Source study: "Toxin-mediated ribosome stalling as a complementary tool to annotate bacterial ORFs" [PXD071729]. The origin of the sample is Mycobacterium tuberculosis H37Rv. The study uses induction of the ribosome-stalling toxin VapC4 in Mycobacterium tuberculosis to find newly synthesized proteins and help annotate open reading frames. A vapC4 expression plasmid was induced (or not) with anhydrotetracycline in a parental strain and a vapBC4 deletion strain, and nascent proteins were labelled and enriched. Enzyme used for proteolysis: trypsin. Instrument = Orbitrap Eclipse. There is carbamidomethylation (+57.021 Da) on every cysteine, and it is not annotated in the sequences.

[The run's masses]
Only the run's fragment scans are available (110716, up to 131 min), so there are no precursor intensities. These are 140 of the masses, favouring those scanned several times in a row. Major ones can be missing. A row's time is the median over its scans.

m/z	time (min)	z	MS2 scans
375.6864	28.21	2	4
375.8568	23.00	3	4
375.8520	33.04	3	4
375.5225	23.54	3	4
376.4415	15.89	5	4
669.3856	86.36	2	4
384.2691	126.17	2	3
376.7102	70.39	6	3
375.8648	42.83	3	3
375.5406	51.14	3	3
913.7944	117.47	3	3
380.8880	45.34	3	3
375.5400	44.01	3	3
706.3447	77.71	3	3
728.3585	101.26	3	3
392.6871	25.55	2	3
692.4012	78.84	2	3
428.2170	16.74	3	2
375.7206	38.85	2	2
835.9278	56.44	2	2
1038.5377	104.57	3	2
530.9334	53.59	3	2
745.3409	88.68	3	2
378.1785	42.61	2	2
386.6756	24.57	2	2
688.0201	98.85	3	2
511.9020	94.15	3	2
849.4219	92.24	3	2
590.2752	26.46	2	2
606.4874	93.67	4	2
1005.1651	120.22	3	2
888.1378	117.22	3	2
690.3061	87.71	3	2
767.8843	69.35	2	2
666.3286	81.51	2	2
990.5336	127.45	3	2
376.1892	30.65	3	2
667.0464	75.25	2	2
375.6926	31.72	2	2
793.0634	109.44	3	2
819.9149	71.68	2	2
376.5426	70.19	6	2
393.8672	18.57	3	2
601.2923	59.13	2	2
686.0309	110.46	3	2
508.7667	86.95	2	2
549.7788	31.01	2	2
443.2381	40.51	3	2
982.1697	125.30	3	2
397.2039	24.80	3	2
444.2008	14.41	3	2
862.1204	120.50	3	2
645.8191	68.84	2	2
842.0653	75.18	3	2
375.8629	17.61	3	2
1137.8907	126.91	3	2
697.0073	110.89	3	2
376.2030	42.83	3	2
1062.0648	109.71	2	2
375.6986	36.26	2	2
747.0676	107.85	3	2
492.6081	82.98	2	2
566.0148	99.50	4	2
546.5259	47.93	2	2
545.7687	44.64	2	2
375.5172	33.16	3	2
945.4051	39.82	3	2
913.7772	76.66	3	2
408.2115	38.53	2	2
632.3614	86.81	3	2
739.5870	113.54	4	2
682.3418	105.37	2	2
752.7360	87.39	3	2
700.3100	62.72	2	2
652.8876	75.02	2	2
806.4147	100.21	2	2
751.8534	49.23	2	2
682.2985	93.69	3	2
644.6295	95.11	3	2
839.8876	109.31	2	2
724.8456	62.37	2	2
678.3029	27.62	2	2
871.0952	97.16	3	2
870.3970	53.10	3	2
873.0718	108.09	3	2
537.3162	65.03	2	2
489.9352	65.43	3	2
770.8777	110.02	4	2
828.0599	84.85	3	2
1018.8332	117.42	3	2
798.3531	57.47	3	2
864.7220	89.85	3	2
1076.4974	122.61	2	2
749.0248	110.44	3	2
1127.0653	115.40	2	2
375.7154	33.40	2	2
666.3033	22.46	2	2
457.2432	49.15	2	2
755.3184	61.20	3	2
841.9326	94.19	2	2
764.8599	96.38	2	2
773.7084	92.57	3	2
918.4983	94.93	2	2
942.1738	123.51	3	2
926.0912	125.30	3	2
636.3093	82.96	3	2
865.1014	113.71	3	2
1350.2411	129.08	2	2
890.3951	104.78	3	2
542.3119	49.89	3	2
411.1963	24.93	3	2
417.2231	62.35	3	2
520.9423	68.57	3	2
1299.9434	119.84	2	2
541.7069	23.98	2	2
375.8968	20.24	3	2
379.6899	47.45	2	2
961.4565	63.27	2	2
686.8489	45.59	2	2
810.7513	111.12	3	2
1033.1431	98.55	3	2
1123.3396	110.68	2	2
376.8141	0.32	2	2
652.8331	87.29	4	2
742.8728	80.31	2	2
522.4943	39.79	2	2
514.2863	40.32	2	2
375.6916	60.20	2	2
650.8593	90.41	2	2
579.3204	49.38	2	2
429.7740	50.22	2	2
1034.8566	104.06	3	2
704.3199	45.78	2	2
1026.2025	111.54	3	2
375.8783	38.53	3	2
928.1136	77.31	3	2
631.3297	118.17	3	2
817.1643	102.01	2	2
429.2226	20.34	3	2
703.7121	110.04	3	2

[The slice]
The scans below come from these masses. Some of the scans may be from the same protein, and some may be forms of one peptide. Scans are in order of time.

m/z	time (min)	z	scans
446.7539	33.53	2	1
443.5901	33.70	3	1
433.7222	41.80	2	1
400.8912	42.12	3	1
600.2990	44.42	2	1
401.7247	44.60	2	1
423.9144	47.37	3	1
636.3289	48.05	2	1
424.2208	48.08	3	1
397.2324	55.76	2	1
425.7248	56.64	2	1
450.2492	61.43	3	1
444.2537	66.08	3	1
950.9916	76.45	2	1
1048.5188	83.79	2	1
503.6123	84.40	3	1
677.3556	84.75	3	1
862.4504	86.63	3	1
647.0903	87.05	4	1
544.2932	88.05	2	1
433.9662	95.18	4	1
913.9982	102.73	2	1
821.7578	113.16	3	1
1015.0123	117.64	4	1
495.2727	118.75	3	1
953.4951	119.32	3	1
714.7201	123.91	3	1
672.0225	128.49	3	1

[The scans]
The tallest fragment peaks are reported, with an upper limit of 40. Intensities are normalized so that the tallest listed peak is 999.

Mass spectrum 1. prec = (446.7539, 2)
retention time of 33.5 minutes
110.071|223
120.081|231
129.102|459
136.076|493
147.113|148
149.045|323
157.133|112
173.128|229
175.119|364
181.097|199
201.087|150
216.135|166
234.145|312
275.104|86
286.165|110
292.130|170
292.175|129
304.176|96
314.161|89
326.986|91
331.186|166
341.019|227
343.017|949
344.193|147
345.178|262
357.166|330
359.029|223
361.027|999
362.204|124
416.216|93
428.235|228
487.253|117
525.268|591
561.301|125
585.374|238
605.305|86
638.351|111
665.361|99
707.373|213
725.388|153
Possible identities: {"ARDYVLR": "fairly high"}
Interpreted peaks: 136.076 [imm Y] | 175.119 [y1] | 605.305 [b5] | 665.361 [y5]
Another precursor seems to contribute: SKAEAESLYQSK (3+, m/z 447.56): 147.113 [y1] | 216.135 [b2] | 234.145 [y2] | 362.204 [y3] | 416.216 [b4] | 487.253 [b5] | 525.268 [y4] | 638.351 [y5] | 725.388 [y6]

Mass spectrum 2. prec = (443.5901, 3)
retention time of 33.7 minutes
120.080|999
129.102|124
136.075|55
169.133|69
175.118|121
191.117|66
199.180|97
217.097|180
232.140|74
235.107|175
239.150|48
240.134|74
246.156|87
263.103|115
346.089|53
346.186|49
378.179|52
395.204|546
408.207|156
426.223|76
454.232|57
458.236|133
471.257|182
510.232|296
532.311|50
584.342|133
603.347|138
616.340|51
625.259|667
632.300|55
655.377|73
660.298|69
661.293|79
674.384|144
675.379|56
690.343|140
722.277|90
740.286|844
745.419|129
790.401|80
Possible identities: {"KQDVLAAAEQKK": "fairly high"}
Interpreted peaks: 120.080 [b2-18^2] | 129.102 [y1-18] | 239.150 [b2-18] | 240.134 [b2-17] | 454.232 [b4-17] | 471.257 [b4] | 532.311 [y4] | 584.342 [b5] | 603.347 [y5] | 655.377 [b6] | 674.384 [y6] | 745.419 [y7]
Another precursor seems to contribute: FDDDYGR (2+, m/z 444.18): 175.118 [y1] | 232.140 [y2] | 263.103 [b2] | 395.204 [y3] | 510.232 [y4] | 625.259 [y5] | 740.286 [y6]

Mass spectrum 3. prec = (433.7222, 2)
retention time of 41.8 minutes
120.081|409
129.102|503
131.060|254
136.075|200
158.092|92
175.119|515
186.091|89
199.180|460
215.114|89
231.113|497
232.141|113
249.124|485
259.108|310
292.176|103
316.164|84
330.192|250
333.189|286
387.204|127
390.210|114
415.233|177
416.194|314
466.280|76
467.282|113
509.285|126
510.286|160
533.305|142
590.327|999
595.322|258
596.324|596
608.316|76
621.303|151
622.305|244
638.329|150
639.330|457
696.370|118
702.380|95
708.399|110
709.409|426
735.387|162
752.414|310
Possible identities: {"EFGVTTGR": "high"}
Interpreted peaks: 120.081 [imm F] | 158.092 [y1-17] | 175.119 [y1] | 215.114 [y2-17] | 232.141 [y2] | 249.124 [a2] | 259.108 [b2-18] | 316.164 [y3-17] | 333.189 [y3] | 533.305 [y5] | 590.327 [y6]

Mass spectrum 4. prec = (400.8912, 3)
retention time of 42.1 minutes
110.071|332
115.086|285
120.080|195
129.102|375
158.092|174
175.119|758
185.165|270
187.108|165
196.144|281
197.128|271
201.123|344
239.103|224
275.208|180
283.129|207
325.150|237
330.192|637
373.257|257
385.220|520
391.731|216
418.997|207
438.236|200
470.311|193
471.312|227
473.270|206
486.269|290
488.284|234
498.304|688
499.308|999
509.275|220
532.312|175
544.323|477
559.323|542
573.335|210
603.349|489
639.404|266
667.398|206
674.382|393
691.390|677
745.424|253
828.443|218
Relative to scan 2, the neutral mass is about 128.10 Da lighter. Shared peaks include that scan's y4, y5, y6 and y7.
Possible identities: {"QDVLAAAEQKK": "high"}
Interpreted peaks: 129.102 [y1-18] | 275.208 [y2] | 325.150 [b3-18] | 438.236 [b4-18] | 509.275 [b5-18] | 532.312 [y4] | 603.349 [y5] | 674.382 [y6] | 745.424 [y7]

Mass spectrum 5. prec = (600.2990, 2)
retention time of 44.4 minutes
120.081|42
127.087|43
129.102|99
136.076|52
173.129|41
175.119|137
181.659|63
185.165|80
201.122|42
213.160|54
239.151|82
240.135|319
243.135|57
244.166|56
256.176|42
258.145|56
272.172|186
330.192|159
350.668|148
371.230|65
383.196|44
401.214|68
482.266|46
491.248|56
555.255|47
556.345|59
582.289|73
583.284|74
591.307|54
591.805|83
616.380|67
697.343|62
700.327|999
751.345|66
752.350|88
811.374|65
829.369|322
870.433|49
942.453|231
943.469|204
Possible identities: {"GTVLEPSDEPR": "high"}
Interpreted peaks: 173.129 [TV-28 internal] | 175.119 [y1] | 185.165 [VL-28 internal] | 201.122 [TV internal] | 213.160 [VL internal] | 240.135 [b3-18] | 243.135 [LE internal] | 258.145 [b3] | 272.172 [y2] | 350.668 [y6^2] | 371.230 [b4] | 401.214 [y3] | 482.266 [b5-18] | 700.327 [y6] | 829.369 [y7] | 942.453 [y8]

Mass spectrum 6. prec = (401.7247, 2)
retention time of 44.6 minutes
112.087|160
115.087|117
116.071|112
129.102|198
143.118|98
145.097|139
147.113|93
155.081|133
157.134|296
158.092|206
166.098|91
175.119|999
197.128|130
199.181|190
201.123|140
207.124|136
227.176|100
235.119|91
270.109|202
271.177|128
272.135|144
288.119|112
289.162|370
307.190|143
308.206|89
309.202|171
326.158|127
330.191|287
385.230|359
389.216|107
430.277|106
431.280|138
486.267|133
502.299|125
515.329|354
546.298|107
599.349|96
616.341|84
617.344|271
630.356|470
Possible identities: {"ATDLLGGR": "fairly high"}
Interpreted peaks: 112.087 [imm R-17] | 145.097 [a2] | 155.081 [b2-18] | 158.092 [y1-17] | 175.119 [y1] | 199.181 [LL-28 internal] | 227.176 [LL internal] | 270.109 [b3-18] | 272.135 [y3-17] | 288.119 [b3] | 289.162 [y3] | 515.329 [y5] | 630.356 [y6]

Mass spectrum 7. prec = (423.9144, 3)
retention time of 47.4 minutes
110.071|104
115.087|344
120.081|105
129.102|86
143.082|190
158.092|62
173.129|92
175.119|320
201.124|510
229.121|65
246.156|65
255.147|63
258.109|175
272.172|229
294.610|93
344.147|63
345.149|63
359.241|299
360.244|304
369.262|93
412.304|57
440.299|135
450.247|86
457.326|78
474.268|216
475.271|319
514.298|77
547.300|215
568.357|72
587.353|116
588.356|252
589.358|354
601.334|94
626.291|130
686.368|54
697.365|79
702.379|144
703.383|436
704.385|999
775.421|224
Possible identities: {"RLVAQTSLEPR": "high"}
Interpreted peaks: 158.092 [y1-17] | 175.119 [y1] | 255.147 [y2-17] | 272.172 [y2] | 369.262 [b3] | 412.304 [a4] | 440.299 [b4] | 514.298 [y4] | 568.357 [b5] | 601.334 [y5] | 702.379 [y6]

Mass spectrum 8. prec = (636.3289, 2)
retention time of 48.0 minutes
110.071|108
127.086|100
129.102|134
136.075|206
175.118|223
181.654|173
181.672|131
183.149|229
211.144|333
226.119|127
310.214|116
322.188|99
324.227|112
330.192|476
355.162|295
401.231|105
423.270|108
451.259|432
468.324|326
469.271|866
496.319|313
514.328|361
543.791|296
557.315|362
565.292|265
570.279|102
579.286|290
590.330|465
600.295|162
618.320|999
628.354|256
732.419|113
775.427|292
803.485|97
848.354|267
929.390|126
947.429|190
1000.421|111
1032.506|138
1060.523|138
Possible identities: {"LPLVTCSTDHK isolated at M+1": "medium"}
Interpreted peaks: 110.071 [imm H] | 129.102 [y1-18] | 183.149 [a2] | 211.144 [b2] | 324.227 [b3] | 570.279 [y10-18^2] | 579.286 [y10^2] | 848.354 [y7] | 947.429 [y8] | 1060.523 [y9]

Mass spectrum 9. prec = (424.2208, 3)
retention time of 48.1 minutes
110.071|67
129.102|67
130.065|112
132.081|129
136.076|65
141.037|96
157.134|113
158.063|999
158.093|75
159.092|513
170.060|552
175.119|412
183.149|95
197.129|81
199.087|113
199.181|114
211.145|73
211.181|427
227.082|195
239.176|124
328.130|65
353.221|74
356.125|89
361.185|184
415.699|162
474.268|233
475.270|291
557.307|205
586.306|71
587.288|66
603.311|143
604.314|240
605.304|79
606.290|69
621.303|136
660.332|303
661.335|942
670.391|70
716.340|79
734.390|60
Possible identities: {"LPLVTCSTDHK": "low"}
Interpreted peaks: 110.071 [imm H] | 129.102 [y1-18] | 183.149 [a2] | 211.145 [b2] | 587.288 [y5]

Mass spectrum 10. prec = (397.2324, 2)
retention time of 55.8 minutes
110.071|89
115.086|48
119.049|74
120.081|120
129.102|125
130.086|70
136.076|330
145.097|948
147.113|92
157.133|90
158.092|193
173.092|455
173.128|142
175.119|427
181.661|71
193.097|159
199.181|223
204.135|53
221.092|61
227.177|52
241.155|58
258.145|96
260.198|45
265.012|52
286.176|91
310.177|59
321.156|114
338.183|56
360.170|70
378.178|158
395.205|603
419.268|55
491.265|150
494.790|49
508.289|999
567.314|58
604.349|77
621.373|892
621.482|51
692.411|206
Possible identities: {"TALLGYR": "high"}
Interpreted peaks: 136.076 [imm Y] | 145.097 [a2] | 158.092 [y1-17] | 173.092 [b2] | 175.119 [y1] | 193.097 [GY-28 internal] | 199.181 [LL-28 internal] | 221.092 [GY internal] | 227.177 [LL internal] | 286.176 [b3] | 321.156 [y2-17] | 338.183 [y2] | 378.178 [y3-17] | 395.205 [y3] | 491.265 [y4-17] | 508.289 [y4] | 604.349 [y5-17] | 621.373 [y5] | 692.411 [y6]

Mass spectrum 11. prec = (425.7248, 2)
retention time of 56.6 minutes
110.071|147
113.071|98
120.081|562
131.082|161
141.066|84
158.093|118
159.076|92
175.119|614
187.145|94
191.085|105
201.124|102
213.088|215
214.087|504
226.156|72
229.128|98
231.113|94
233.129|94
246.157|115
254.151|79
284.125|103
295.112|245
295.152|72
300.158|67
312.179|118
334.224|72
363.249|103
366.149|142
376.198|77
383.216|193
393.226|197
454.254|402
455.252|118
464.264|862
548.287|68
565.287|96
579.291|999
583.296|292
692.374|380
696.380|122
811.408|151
Possible identities: {"GTLDAFAR": "high"}
Interpreted peaks: 120.081 [imm F] | 131.082 [a2] | 141.066 [b2-18] | 158.093 [y1-17] | 159.076 [b2] | 175.119 [y1] | 229.128 [y2-17] | 246.157 [y2] | 254.151 [b3-18] | 300.158 [LDA internal] | 376.198 [y3-17] | 393.226 [y3] | 464.264 [y4] | 579.291 [y5] | 692.374 [y6]

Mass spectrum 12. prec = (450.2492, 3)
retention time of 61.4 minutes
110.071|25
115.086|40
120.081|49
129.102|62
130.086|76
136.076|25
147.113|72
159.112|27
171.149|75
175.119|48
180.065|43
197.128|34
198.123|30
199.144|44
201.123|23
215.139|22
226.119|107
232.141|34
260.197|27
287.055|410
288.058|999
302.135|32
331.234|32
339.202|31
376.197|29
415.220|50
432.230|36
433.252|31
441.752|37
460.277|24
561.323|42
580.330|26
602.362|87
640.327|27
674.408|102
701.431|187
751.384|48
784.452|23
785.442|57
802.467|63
Possible identities: {"QLLSGVPAHVDGR": "fairly high"}
Interpreted peaks: 110.071 [imm H] | 175.119 [y1] | 232.141 [y2] | 376.197 [y7^2] | 751.384 [y7]

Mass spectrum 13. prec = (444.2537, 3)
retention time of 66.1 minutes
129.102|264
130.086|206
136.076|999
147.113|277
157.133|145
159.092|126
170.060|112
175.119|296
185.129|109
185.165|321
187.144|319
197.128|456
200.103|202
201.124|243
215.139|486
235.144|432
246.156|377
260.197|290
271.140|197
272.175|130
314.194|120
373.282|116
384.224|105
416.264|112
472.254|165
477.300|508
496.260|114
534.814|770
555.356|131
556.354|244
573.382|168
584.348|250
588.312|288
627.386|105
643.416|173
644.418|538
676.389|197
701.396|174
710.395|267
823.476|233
Possible identities: {"YVDLIVRPEAR": "high"}
Interpreted peaks: 136.076 [imm Y] | 175.119 [y1] | 235.144 [a2] | 246.156 [y2] | 472.254 [y4] | 477.300 [y8^2] | 534.814 [y9^2] | 584.348 [y10^2] | 710.395 [y6-17] | 823.476 [y7-17]

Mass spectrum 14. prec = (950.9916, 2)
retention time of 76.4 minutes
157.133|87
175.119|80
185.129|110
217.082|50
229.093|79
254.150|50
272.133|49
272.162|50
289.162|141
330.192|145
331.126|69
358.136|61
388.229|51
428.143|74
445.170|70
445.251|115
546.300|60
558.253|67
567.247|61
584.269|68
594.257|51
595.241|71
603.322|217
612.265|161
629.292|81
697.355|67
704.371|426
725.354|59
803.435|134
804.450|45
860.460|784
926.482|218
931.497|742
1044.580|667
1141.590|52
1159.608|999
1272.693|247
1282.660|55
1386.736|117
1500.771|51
Possible identities: {"LASENNIDLAGVTGTGVGGR": "high"}
Interpreted peaks: 157.133 [a2] | 175.119 [y1] | 185.129 [b2] | 217.082 [SE internal] | 229.093 [NN internal] | 254.150 [b3-18] | 272.133 [y3-17] | 272.162 [b3] | 289.162 [y3] | 331.126 [SEN internal] | 358.136 [ENN internal] | 388.229 [y4] | 445.170 [SENN internal] | 445.251 [y5] | 546.300 [y6] | 603.322 [y7] | 612.265 [b6-17] | 629.292 [b6] | 704.371 [y8] | 725.354 [b7-17] | 803.435 [y9] | 860.460 [y10] | 931.497 [y11] | 1044.580 [y12] | 1141.590 [y13-18] | 1159.608 [y13] | 1272.693 [y14] | 1386.736 [y15] | 1500.771 [y16]

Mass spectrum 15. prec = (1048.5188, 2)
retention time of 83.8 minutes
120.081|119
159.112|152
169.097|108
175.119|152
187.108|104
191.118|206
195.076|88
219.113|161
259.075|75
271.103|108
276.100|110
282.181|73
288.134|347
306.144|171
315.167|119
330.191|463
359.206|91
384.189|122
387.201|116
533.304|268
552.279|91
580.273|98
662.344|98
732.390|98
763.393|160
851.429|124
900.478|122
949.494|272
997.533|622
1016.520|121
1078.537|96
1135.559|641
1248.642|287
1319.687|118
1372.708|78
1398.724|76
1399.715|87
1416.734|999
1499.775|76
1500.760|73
Possible identities: {"AFSVQM(ox)PALGESVTEGTVTR": "high"}
Interpreted peaks: 120.081 [imm F] | 159.112 [SV-28 internal] | 169.097 [PA internal] | 175.119 [y1] | 187.108 [SV internal] | 191.118 [a2] | 219.113 [b2] | 276.100 [QM(ox) internal] | 282.181 [PAL internal] | 288.134 [b3-18] | 306.144 [b3] | 315.167 [SVQ internal] | 387.201 [b4-18] | 533.304 [y5] | 662.344 [y6] | 763.393 [y7] | 949.494 [y9] | 1016.520 [p-64^2] | 1078.537 [y10] | 1135.559 [y11] | 1248.642 [y12] | 1319.687 [y13] | 1398.724 [y14-18] | 1399.715 [y14-17] | 1416.734 [y14] | 1499.775 [y15-64]

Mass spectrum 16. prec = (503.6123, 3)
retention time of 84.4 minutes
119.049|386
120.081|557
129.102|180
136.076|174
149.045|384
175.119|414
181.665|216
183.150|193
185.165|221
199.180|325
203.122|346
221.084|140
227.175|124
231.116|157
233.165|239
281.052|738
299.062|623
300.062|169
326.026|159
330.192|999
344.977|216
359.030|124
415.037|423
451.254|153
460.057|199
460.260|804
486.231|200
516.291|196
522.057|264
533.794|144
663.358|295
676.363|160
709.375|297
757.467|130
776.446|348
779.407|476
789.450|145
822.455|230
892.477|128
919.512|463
Possible identities: {"ETVLFPIVRPHSN": "fairly high"}
Interpreted peaks: 120.081 [imm F] | 451.254 [y8-18^2] | 460.260 [y8^2] | 533.794 [y9^2] | 709.375 [y6] | 822.455 [y7] | 919.512 [y8]

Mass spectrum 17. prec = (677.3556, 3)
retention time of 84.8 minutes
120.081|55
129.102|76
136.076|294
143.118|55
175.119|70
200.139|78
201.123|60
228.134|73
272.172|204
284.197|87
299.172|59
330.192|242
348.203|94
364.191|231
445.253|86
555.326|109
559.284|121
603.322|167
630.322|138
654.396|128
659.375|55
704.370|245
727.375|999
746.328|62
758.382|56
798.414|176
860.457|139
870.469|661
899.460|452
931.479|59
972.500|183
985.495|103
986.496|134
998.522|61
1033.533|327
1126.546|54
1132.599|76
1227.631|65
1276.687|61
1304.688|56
Possible identities: {"KLASENN(deam)IDLAGVTGTGVGGR": "low", "KLASEN(deam)NIDLAGVTGTGVGGR": "very low"}
Localization is not certain.
Interpreted peaks for the leading candidate: 175.119 [y1] | 445.253 [y5] | 603.322 [y7] | 704.370 [y8] | 758.382 [b7] | 860.457 [y10] | 931.479 [y11] | 986.496 [b9] | 1227.631 [b12]

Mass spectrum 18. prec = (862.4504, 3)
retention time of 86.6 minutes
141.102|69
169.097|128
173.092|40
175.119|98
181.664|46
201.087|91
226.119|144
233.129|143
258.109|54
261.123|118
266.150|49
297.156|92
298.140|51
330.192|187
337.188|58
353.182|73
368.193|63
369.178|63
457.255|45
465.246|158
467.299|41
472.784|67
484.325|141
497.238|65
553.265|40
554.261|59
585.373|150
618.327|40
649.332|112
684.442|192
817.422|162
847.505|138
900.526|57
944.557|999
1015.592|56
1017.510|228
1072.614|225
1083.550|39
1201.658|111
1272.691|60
Possible identities: {"AEPAPSPPAAQPAGAAEGAPYVTPLVR": "high"}
Interpreted peaks: 141.102 [PA-28 internal] | 169.097 [PA internal] | 173.092 [a2] | 175.119 [y1] | 201.087 [b2] | 226.119 [QP internal] | 233.129 [PY-28 internal] | 258.109 [AEG internal] | 261.123 [PY internal] | 266.150 [PAP internal] | 297.156 [AQP internal] | 298.140 [b3] | 337.188 [PPAA internal] | 353.182 [PAPS internal] | 368.193 [PAAQ internal] | 369.178 [b4] | 465.246 [PPAAQ internal] | 467.299 [y4-17] | 472.784 [y8^2] | 484.325 [y4] | 497.238 [PAGAAE internal] | 553.265 [b6] | 585.373 [y5] | 684.442 [y6] | 847.505 [y7] | 944.557 [y8] | 1015.592 [y9] | 1017.510 [b11] | 1072.614 [y10] | 1201.658 [y11] | 1272.691 [y12]

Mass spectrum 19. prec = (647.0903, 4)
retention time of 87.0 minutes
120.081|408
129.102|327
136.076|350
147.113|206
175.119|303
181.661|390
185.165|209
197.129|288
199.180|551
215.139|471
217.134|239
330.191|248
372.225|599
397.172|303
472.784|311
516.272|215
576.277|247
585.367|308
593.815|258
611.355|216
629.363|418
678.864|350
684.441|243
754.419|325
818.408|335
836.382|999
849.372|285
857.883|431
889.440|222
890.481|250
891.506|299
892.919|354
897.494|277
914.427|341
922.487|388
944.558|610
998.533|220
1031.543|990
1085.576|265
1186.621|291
The same neutral mass as scan 18, in a different charge state and at about the same time. Shared peaks include that scan's y1, y5, y6, y8 and y8^2.
Possible identities: {"AEPAPSPPAAQPAGAAEGAPYVTPLVR": "low"}
Interpreted peaks: 136.076 [imm Y] | 175.119 [y1] | 472.784 [y8^2] | 585.367 [y5] | 684.441 [y6] | 818.408 [b9] | 889.440 [b10] | 944.558 [y8]
Another precursor seems to contribute: EIGDAVGLTSTSSVAHQLR (3+, m/z 647.68): 897.494 [y8] | 998.533 [y9] | 1085.576 [y10] | 1186.621 [y11]

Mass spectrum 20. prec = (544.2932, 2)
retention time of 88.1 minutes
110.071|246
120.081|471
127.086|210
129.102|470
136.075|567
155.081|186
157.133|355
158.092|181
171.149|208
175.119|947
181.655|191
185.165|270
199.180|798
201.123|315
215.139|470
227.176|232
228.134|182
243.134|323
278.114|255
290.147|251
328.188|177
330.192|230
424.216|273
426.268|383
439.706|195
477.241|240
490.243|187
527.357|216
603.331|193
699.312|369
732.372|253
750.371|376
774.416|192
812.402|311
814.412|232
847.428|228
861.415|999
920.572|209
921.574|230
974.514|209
Possible identities: {"LIEELWER": "high"}
Interpreted peaks: 158.092 [y1-17] | 175.119 [y1] | 199.180 [a2] | 227.176 [b2] | 490.243 [y3] | 603.331 [y4] | 732.372 [y5] | 861.415 [y6] | 974.514 [y7]

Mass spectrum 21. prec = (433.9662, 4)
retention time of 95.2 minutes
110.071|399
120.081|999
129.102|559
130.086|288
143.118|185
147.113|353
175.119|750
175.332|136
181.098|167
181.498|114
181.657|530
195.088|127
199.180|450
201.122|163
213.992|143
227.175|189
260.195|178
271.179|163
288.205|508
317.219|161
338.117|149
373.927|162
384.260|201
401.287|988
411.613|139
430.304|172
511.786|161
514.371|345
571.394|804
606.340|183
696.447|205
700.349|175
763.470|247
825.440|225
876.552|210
Possible identities: unassigned

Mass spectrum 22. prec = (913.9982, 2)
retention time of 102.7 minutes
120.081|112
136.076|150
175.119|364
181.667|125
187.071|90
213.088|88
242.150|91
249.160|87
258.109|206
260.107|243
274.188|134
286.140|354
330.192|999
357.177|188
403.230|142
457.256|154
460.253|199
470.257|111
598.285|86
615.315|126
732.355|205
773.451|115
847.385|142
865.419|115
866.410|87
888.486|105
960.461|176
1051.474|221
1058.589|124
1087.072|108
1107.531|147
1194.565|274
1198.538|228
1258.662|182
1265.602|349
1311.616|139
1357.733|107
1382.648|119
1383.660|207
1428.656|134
Possible identities: {"DAAVLVAEGIDVTLPSTR": "high"}
Interpreted peaks: 175.119 [y1] | 187.071 [b2] | 242.150 [AAV internal] | 258.109 [b3] | 357.177 [b4] | 460.253 [y4] | 470.257 [b5] | 773.451 [y7] | 888.486 [y8] | 1058.589 [y10] | 1258.662 [y12] | 1357.733 [y13]
Another precursor seems to contribute: IGDLYASFLDEEAVER (2+, m/z 913.95): 286.140 [b3] | 403.230 [y3] | 732.355 [y6] | 847.385 [y7] | 960.461 [y8] | 1107.531 [y9] | 1194.565 [y10] | 1265.602 [y11] | 1428.656 [y12]

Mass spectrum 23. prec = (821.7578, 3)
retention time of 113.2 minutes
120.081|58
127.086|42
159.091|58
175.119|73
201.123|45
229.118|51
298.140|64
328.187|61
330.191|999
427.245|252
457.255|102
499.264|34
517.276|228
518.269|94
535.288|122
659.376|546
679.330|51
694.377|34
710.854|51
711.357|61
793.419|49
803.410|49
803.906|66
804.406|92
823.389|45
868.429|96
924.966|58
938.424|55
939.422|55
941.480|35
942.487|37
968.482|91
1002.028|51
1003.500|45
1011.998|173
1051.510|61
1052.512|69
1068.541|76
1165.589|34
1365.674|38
Possible identities: {"LDVLSSLESVPVCVGYEIDGRR": "fairly high"}
Interpreted peaks: 175.119 [y1] | 201.123 [a2] | 229.118 [b2] | 328.187 [b3] | 710.854 [y12^2] | 711.357 [y12^2 13C] | 803.906 [y14^2] | 804.406 [y14^2 13C] | 868.429 [y15^2] | 924.966 [y16^2] | 968.482 [y17^2] | 1011.998 [y18^2] | 1068.541 [y19^2]

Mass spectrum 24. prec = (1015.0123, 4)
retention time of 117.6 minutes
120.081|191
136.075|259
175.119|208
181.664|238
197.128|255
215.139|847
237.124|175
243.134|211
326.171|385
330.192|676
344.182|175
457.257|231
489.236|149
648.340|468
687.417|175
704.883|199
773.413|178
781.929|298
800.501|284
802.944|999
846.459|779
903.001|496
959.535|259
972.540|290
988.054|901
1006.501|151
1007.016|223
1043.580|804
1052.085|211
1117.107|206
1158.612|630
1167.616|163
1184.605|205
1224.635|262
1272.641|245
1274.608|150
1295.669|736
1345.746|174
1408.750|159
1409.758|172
Possible identities: {"EITYYDAEHLGFAVDTEQGLLSPVIHDAGDLSLAGLAR": "fairly high"}
Interpreted peaks: 120.081 [imm F] | 136.075 [imm Y] | 175.119 [y1] | 197.128 [PV internal] | 215.139 [a2] | 243.134 [b2] | 326.171 [b3-18] | 344.182 [b3] | 489.236 [b4-18] | 648.340 [y13^2] | 687.417 [y7] | 704.883 [y14^2] | 800.501 [y8] | 802.944 [y16^2] | 846.459 [y17^2] | 903.001 [y18^2] | 959.535 [y19^2] | 972.540 [y10] | 988.054 [y20^2] | 1043.580 [y11] | 1052.085 [y21^2] | 1158.612 [y12] | 1224.635 [y24^2] | 1295.669 [y13] | 1408.750 [y14] | 1409.758 [y14 13C]

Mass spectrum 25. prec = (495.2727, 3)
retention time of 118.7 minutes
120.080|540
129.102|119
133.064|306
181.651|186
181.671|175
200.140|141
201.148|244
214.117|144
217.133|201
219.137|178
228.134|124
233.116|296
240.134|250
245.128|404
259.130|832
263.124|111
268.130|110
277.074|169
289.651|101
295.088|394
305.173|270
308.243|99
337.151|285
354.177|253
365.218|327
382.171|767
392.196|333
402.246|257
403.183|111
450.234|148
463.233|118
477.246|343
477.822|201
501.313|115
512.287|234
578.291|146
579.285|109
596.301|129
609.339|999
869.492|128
Possible identities: {"EGVNLTFLPFFAK isolated at M+1": "fairly high"}
Interpreted peaks: 120.080 [imm F] | 129.102 [y1-18] | 200.140 [y2-18] | 268.130 [b3-18] | 305.173 [y5^2] | 365.218 [y3] | 382.171 [b4-18] | 392.196 [PFF internal] | 463.233 [PFFA internal] | 512.287 [y4] | 596.301 [b6-18] | 609.339 [y5] | 869.492 [y7]

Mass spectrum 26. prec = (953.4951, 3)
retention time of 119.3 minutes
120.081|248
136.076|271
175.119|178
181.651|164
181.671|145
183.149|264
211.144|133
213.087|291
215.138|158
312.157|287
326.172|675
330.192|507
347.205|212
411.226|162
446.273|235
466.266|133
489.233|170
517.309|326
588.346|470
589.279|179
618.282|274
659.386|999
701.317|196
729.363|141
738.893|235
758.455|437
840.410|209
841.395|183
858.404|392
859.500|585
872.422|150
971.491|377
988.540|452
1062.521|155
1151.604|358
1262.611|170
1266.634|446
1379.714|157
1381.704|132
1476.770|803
Possible identities: {"ELVAAMNELPDVVPLDYETVAAAVTAR isolated at M+1": "high"}
Interpreted peaks: 136.076 [imm Y] | 175.119 [y1] | 183.149 [LP-28 internal] | 211.144 [LP internal] | 213.087 [PD internal] | 215.138 [a2] | 312.157 [PDV internal] | 326.172 [LPD internal] | 330.192 [y7^2] | 347.205 [y3] | 411.226 [PDVV internal] | 446.273 [y4] | 466.266 [b5-18] | 489.233 [PLDY internal] | 517.309 [y5] | 588.346 [y6] | 618.282 [PLDYE internal] | 659.386 [y7] | 729.363 [b7] | 738.893 [y14^2] | 758.455 [y8] | 858.404 [b8] | 859.500 [y9] | 971.491 [b9] | 988.540 [y10] | 1151.604 [y11] | 1266.634 [y12] | 1379.714 [y13] | 1381.704 [b13] | 1476.770 [y14]

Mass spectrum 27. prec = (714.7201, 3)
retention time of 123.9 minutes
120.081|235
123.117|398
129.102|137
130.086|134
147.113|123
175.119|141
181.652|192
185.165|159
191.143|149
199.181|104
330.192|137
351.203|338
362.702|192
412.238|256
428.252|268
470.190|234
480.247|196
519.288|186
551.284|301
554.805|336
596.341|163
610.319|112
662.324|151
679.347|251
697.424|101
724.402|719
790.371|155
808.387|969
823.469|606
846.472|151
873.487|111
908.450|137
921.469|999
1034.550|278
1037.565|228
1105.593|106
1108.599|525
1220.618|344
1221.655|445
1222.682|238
Possible identities: {"KALDPAQVVDALLEQAEGFK": "high"}
Interpreted peaks: 120.081 [imm F] | 129.102 [y1-18] | 130.086 [y1-17] | 147.113 [y1] | 351.203 [y3] | 362.702 [b7^2] | 412.238 [b8^2] | 428.252 [b4] | 480.247 [y4] | 519.288 [b10^2] | 551.284 [y5] | 554.805 [b11^2] | 596.341 [b6] | 610.319 [PAQVVD internal] | 679.347 [y6] | 724.402 [b7] | 790.371 [y7-18] | 808.387 [y7] | 823.469 [b8] | 921.469 [y8] | 1034.550 [y9] | 1037.565 [b10] | 1105.593 [y10] | 1108.599 [b11] | 1220.618 [y11]

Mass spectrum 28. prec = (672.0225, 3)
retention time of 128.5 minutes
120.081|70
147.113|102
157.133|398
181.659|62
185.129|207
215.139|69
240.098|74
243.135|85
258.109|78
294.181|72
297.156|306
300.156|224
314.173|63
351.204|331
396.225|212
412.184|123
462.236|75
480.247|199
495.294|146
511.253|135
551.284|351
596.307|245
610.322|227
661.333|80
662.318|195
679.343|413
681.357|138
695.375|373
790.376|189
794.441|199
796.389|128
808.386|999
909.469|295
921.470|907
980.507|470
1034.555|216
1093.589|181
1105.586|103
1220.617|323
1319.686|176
Compared with scan 27, this peptide measures about 128.09 Da lighter. Shared peaks include that scan's y4, y5, y6, y7, y8, y9, y10 and y11. Shifted by that mass: that scan's b4 to 300.156 (b3 here), b7 to 596.307 (b6 here), b8 to 695.375 (b7 here), b10 to 909.469 (b9 here), b11 to 980.507 (b10 here).
Possible identities: {"ALDPAQVVDALLEQAEGFK": "high"}
Interpreted peaks: 120.081 [imm F] | 147.113 [y1] | 157.133 [a2] | 185.129 [b2] | 215.139 [LE-28 internal] | 240.098 [EQ-18 internal] | 243.135 [LE internal] | 258.109 [EQ internal] | 294.181 [y2] | 297.156 [PAQ internal] | 300.156 [b3] | 314.173 [VVD internal] | 351.204 [y3] | 396.225 [PAQV internal] | 412.184 [DPAQ internal] | 462.236 [y4-18] | 480.247 [y4] | 495.294 [PAQVV internal] | 551.284 [y5] | 596.307 [b6] | 610.322 [PAQVVD internal] | 661.333 [y6-18] | 662.318 [y6-17] | 679.343 [y6] | 695.375 [b7] | 790.376 [y7-18] | 794.441 [b8] | 808.386 [y7] | 909.469 [b9] | 921.470 [y8] | 980.507 [b10] | 1034.555 [y9] | 1093.589 [b11] | 1105.586 [y10] | 1220.617 [y11] | 1319.686 [y12]

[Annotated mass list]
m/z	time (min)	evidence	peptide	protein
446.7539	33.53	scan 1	ARDYVLR	purA
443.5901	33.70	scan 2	KQDVLAAAEQKK	dlaT
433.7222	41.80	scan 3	EFGVTTGR	purA
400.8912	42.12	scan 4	QDVLAAAEQKK	dlaT
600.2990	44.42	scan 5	GTVLEPSDEPR	Rv0785 (or a close relative)
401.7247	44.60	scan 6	ATDLLGGR	purA
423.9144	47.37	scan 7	RLVAQTSLEPR	hemB
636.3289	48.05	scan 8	LPLVTCSTDHK isolated at M+1 (uncertain)	secD, if the peptide is right
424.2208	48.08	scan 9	LPLVTCSTDHK (uncertain)	secD, if the peptide is right
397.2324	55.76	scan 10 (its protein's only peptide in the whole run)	TALLGYR	Rv1342c (rests on one peptide)
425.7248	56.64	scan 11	GTLDAFAR	pheS
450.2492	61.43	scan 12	QLLSGVPAHVDGR	Rv0785 (or a close relative)
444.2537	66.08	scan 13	YVDLIVRPEAR	lysS1
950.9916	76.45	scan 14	LASENNIDLAGVTGTGVGGR	dlaT
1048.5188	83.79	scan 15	AFSVQM(ox)PALGESVTEGTVTR	dlaT
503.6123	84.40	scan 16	ETVLFPIVRPHSN	lysS1
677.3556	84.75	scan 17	KLASENN(deam)IDLAGVTGTGVGGR (only a guess)	dlaT, if the peptide is right
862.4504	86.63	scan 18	AEPAPSPPAAQPAGAAEGAPYVTPLVR	dlaT
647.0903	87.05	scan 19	AEPAPSPPAAQPAGAAEGAPYVTPLVR (uncertain)	dlaT, if the peptide is right
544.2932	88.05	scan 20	LIEELWER	lysS1
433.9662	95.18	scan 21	unassigned	-
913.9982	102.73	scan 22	DAAVLVAEGIDVTLPSTR	pheS
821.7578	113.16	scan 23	LDVLSSLESVPVCVGYEIDGRR	purA
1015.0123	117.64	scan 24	EITYYDAEHLGFAVDTEQGLLSPVIHDAGDLSLAGLAR	dlaT
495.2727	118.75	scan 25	EGVNLTFLPFFAK isolated at M+1	dlaT
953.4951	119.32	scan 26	ELVAAMNELPDVVPLDYETVAAAVTAR isolated at M+1	Rv0785 (or a close relative)
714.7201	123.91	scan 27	KALDPAQVVDALLEQAEGFK	purA
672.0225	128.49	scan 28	ALDPAQVVDALLEQAEGFK	purA

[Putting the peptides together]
- Scans 1, 3, 6, 23, 27 and 28: 6 peptides of Adenylosuccinate synthetase (purA, P9WHN3). These scans cover residues 19-26, 179-198, 296-303, 332-353 and 394-400 of its 432 residues.
- Scans 2, 4, 14, 15, 18, 24 and 25: 7 peptides of Dihydrolipoyllysine-residue acetyltransferase component of pyruvate dehydrogenase complex (dlaT, P9WIS7). These scans cover residues 2-21, 223-249, 251-270, 273-284, 368-380 and 402-439 of its 553 residues. Scans 17 and 19 may belong here too.
- Scans 5, 12 and 26: 3 peptides of KsdD-like steroid dehydrogenase Rv0785 (Rv0785, P71838). These scans cover residues 204-214, 261-273 and 416-442 of its 566 residues. Each could also come from a close relative.
- Scans 11 and 22: 2 peptides of Phenylalanine--tRNA ligase alpha subunit (pheS, P9WFU3). These scans cover residues 86-103 and 232-239 of its 341 residues.
- Scans 13, 16 and 20: 3 peptides of Lysine--tRNA ligase 1 (lysS1, P9WFU9). These scans cover residues 165-175, 371-378 and 493-505 of its 505 residues.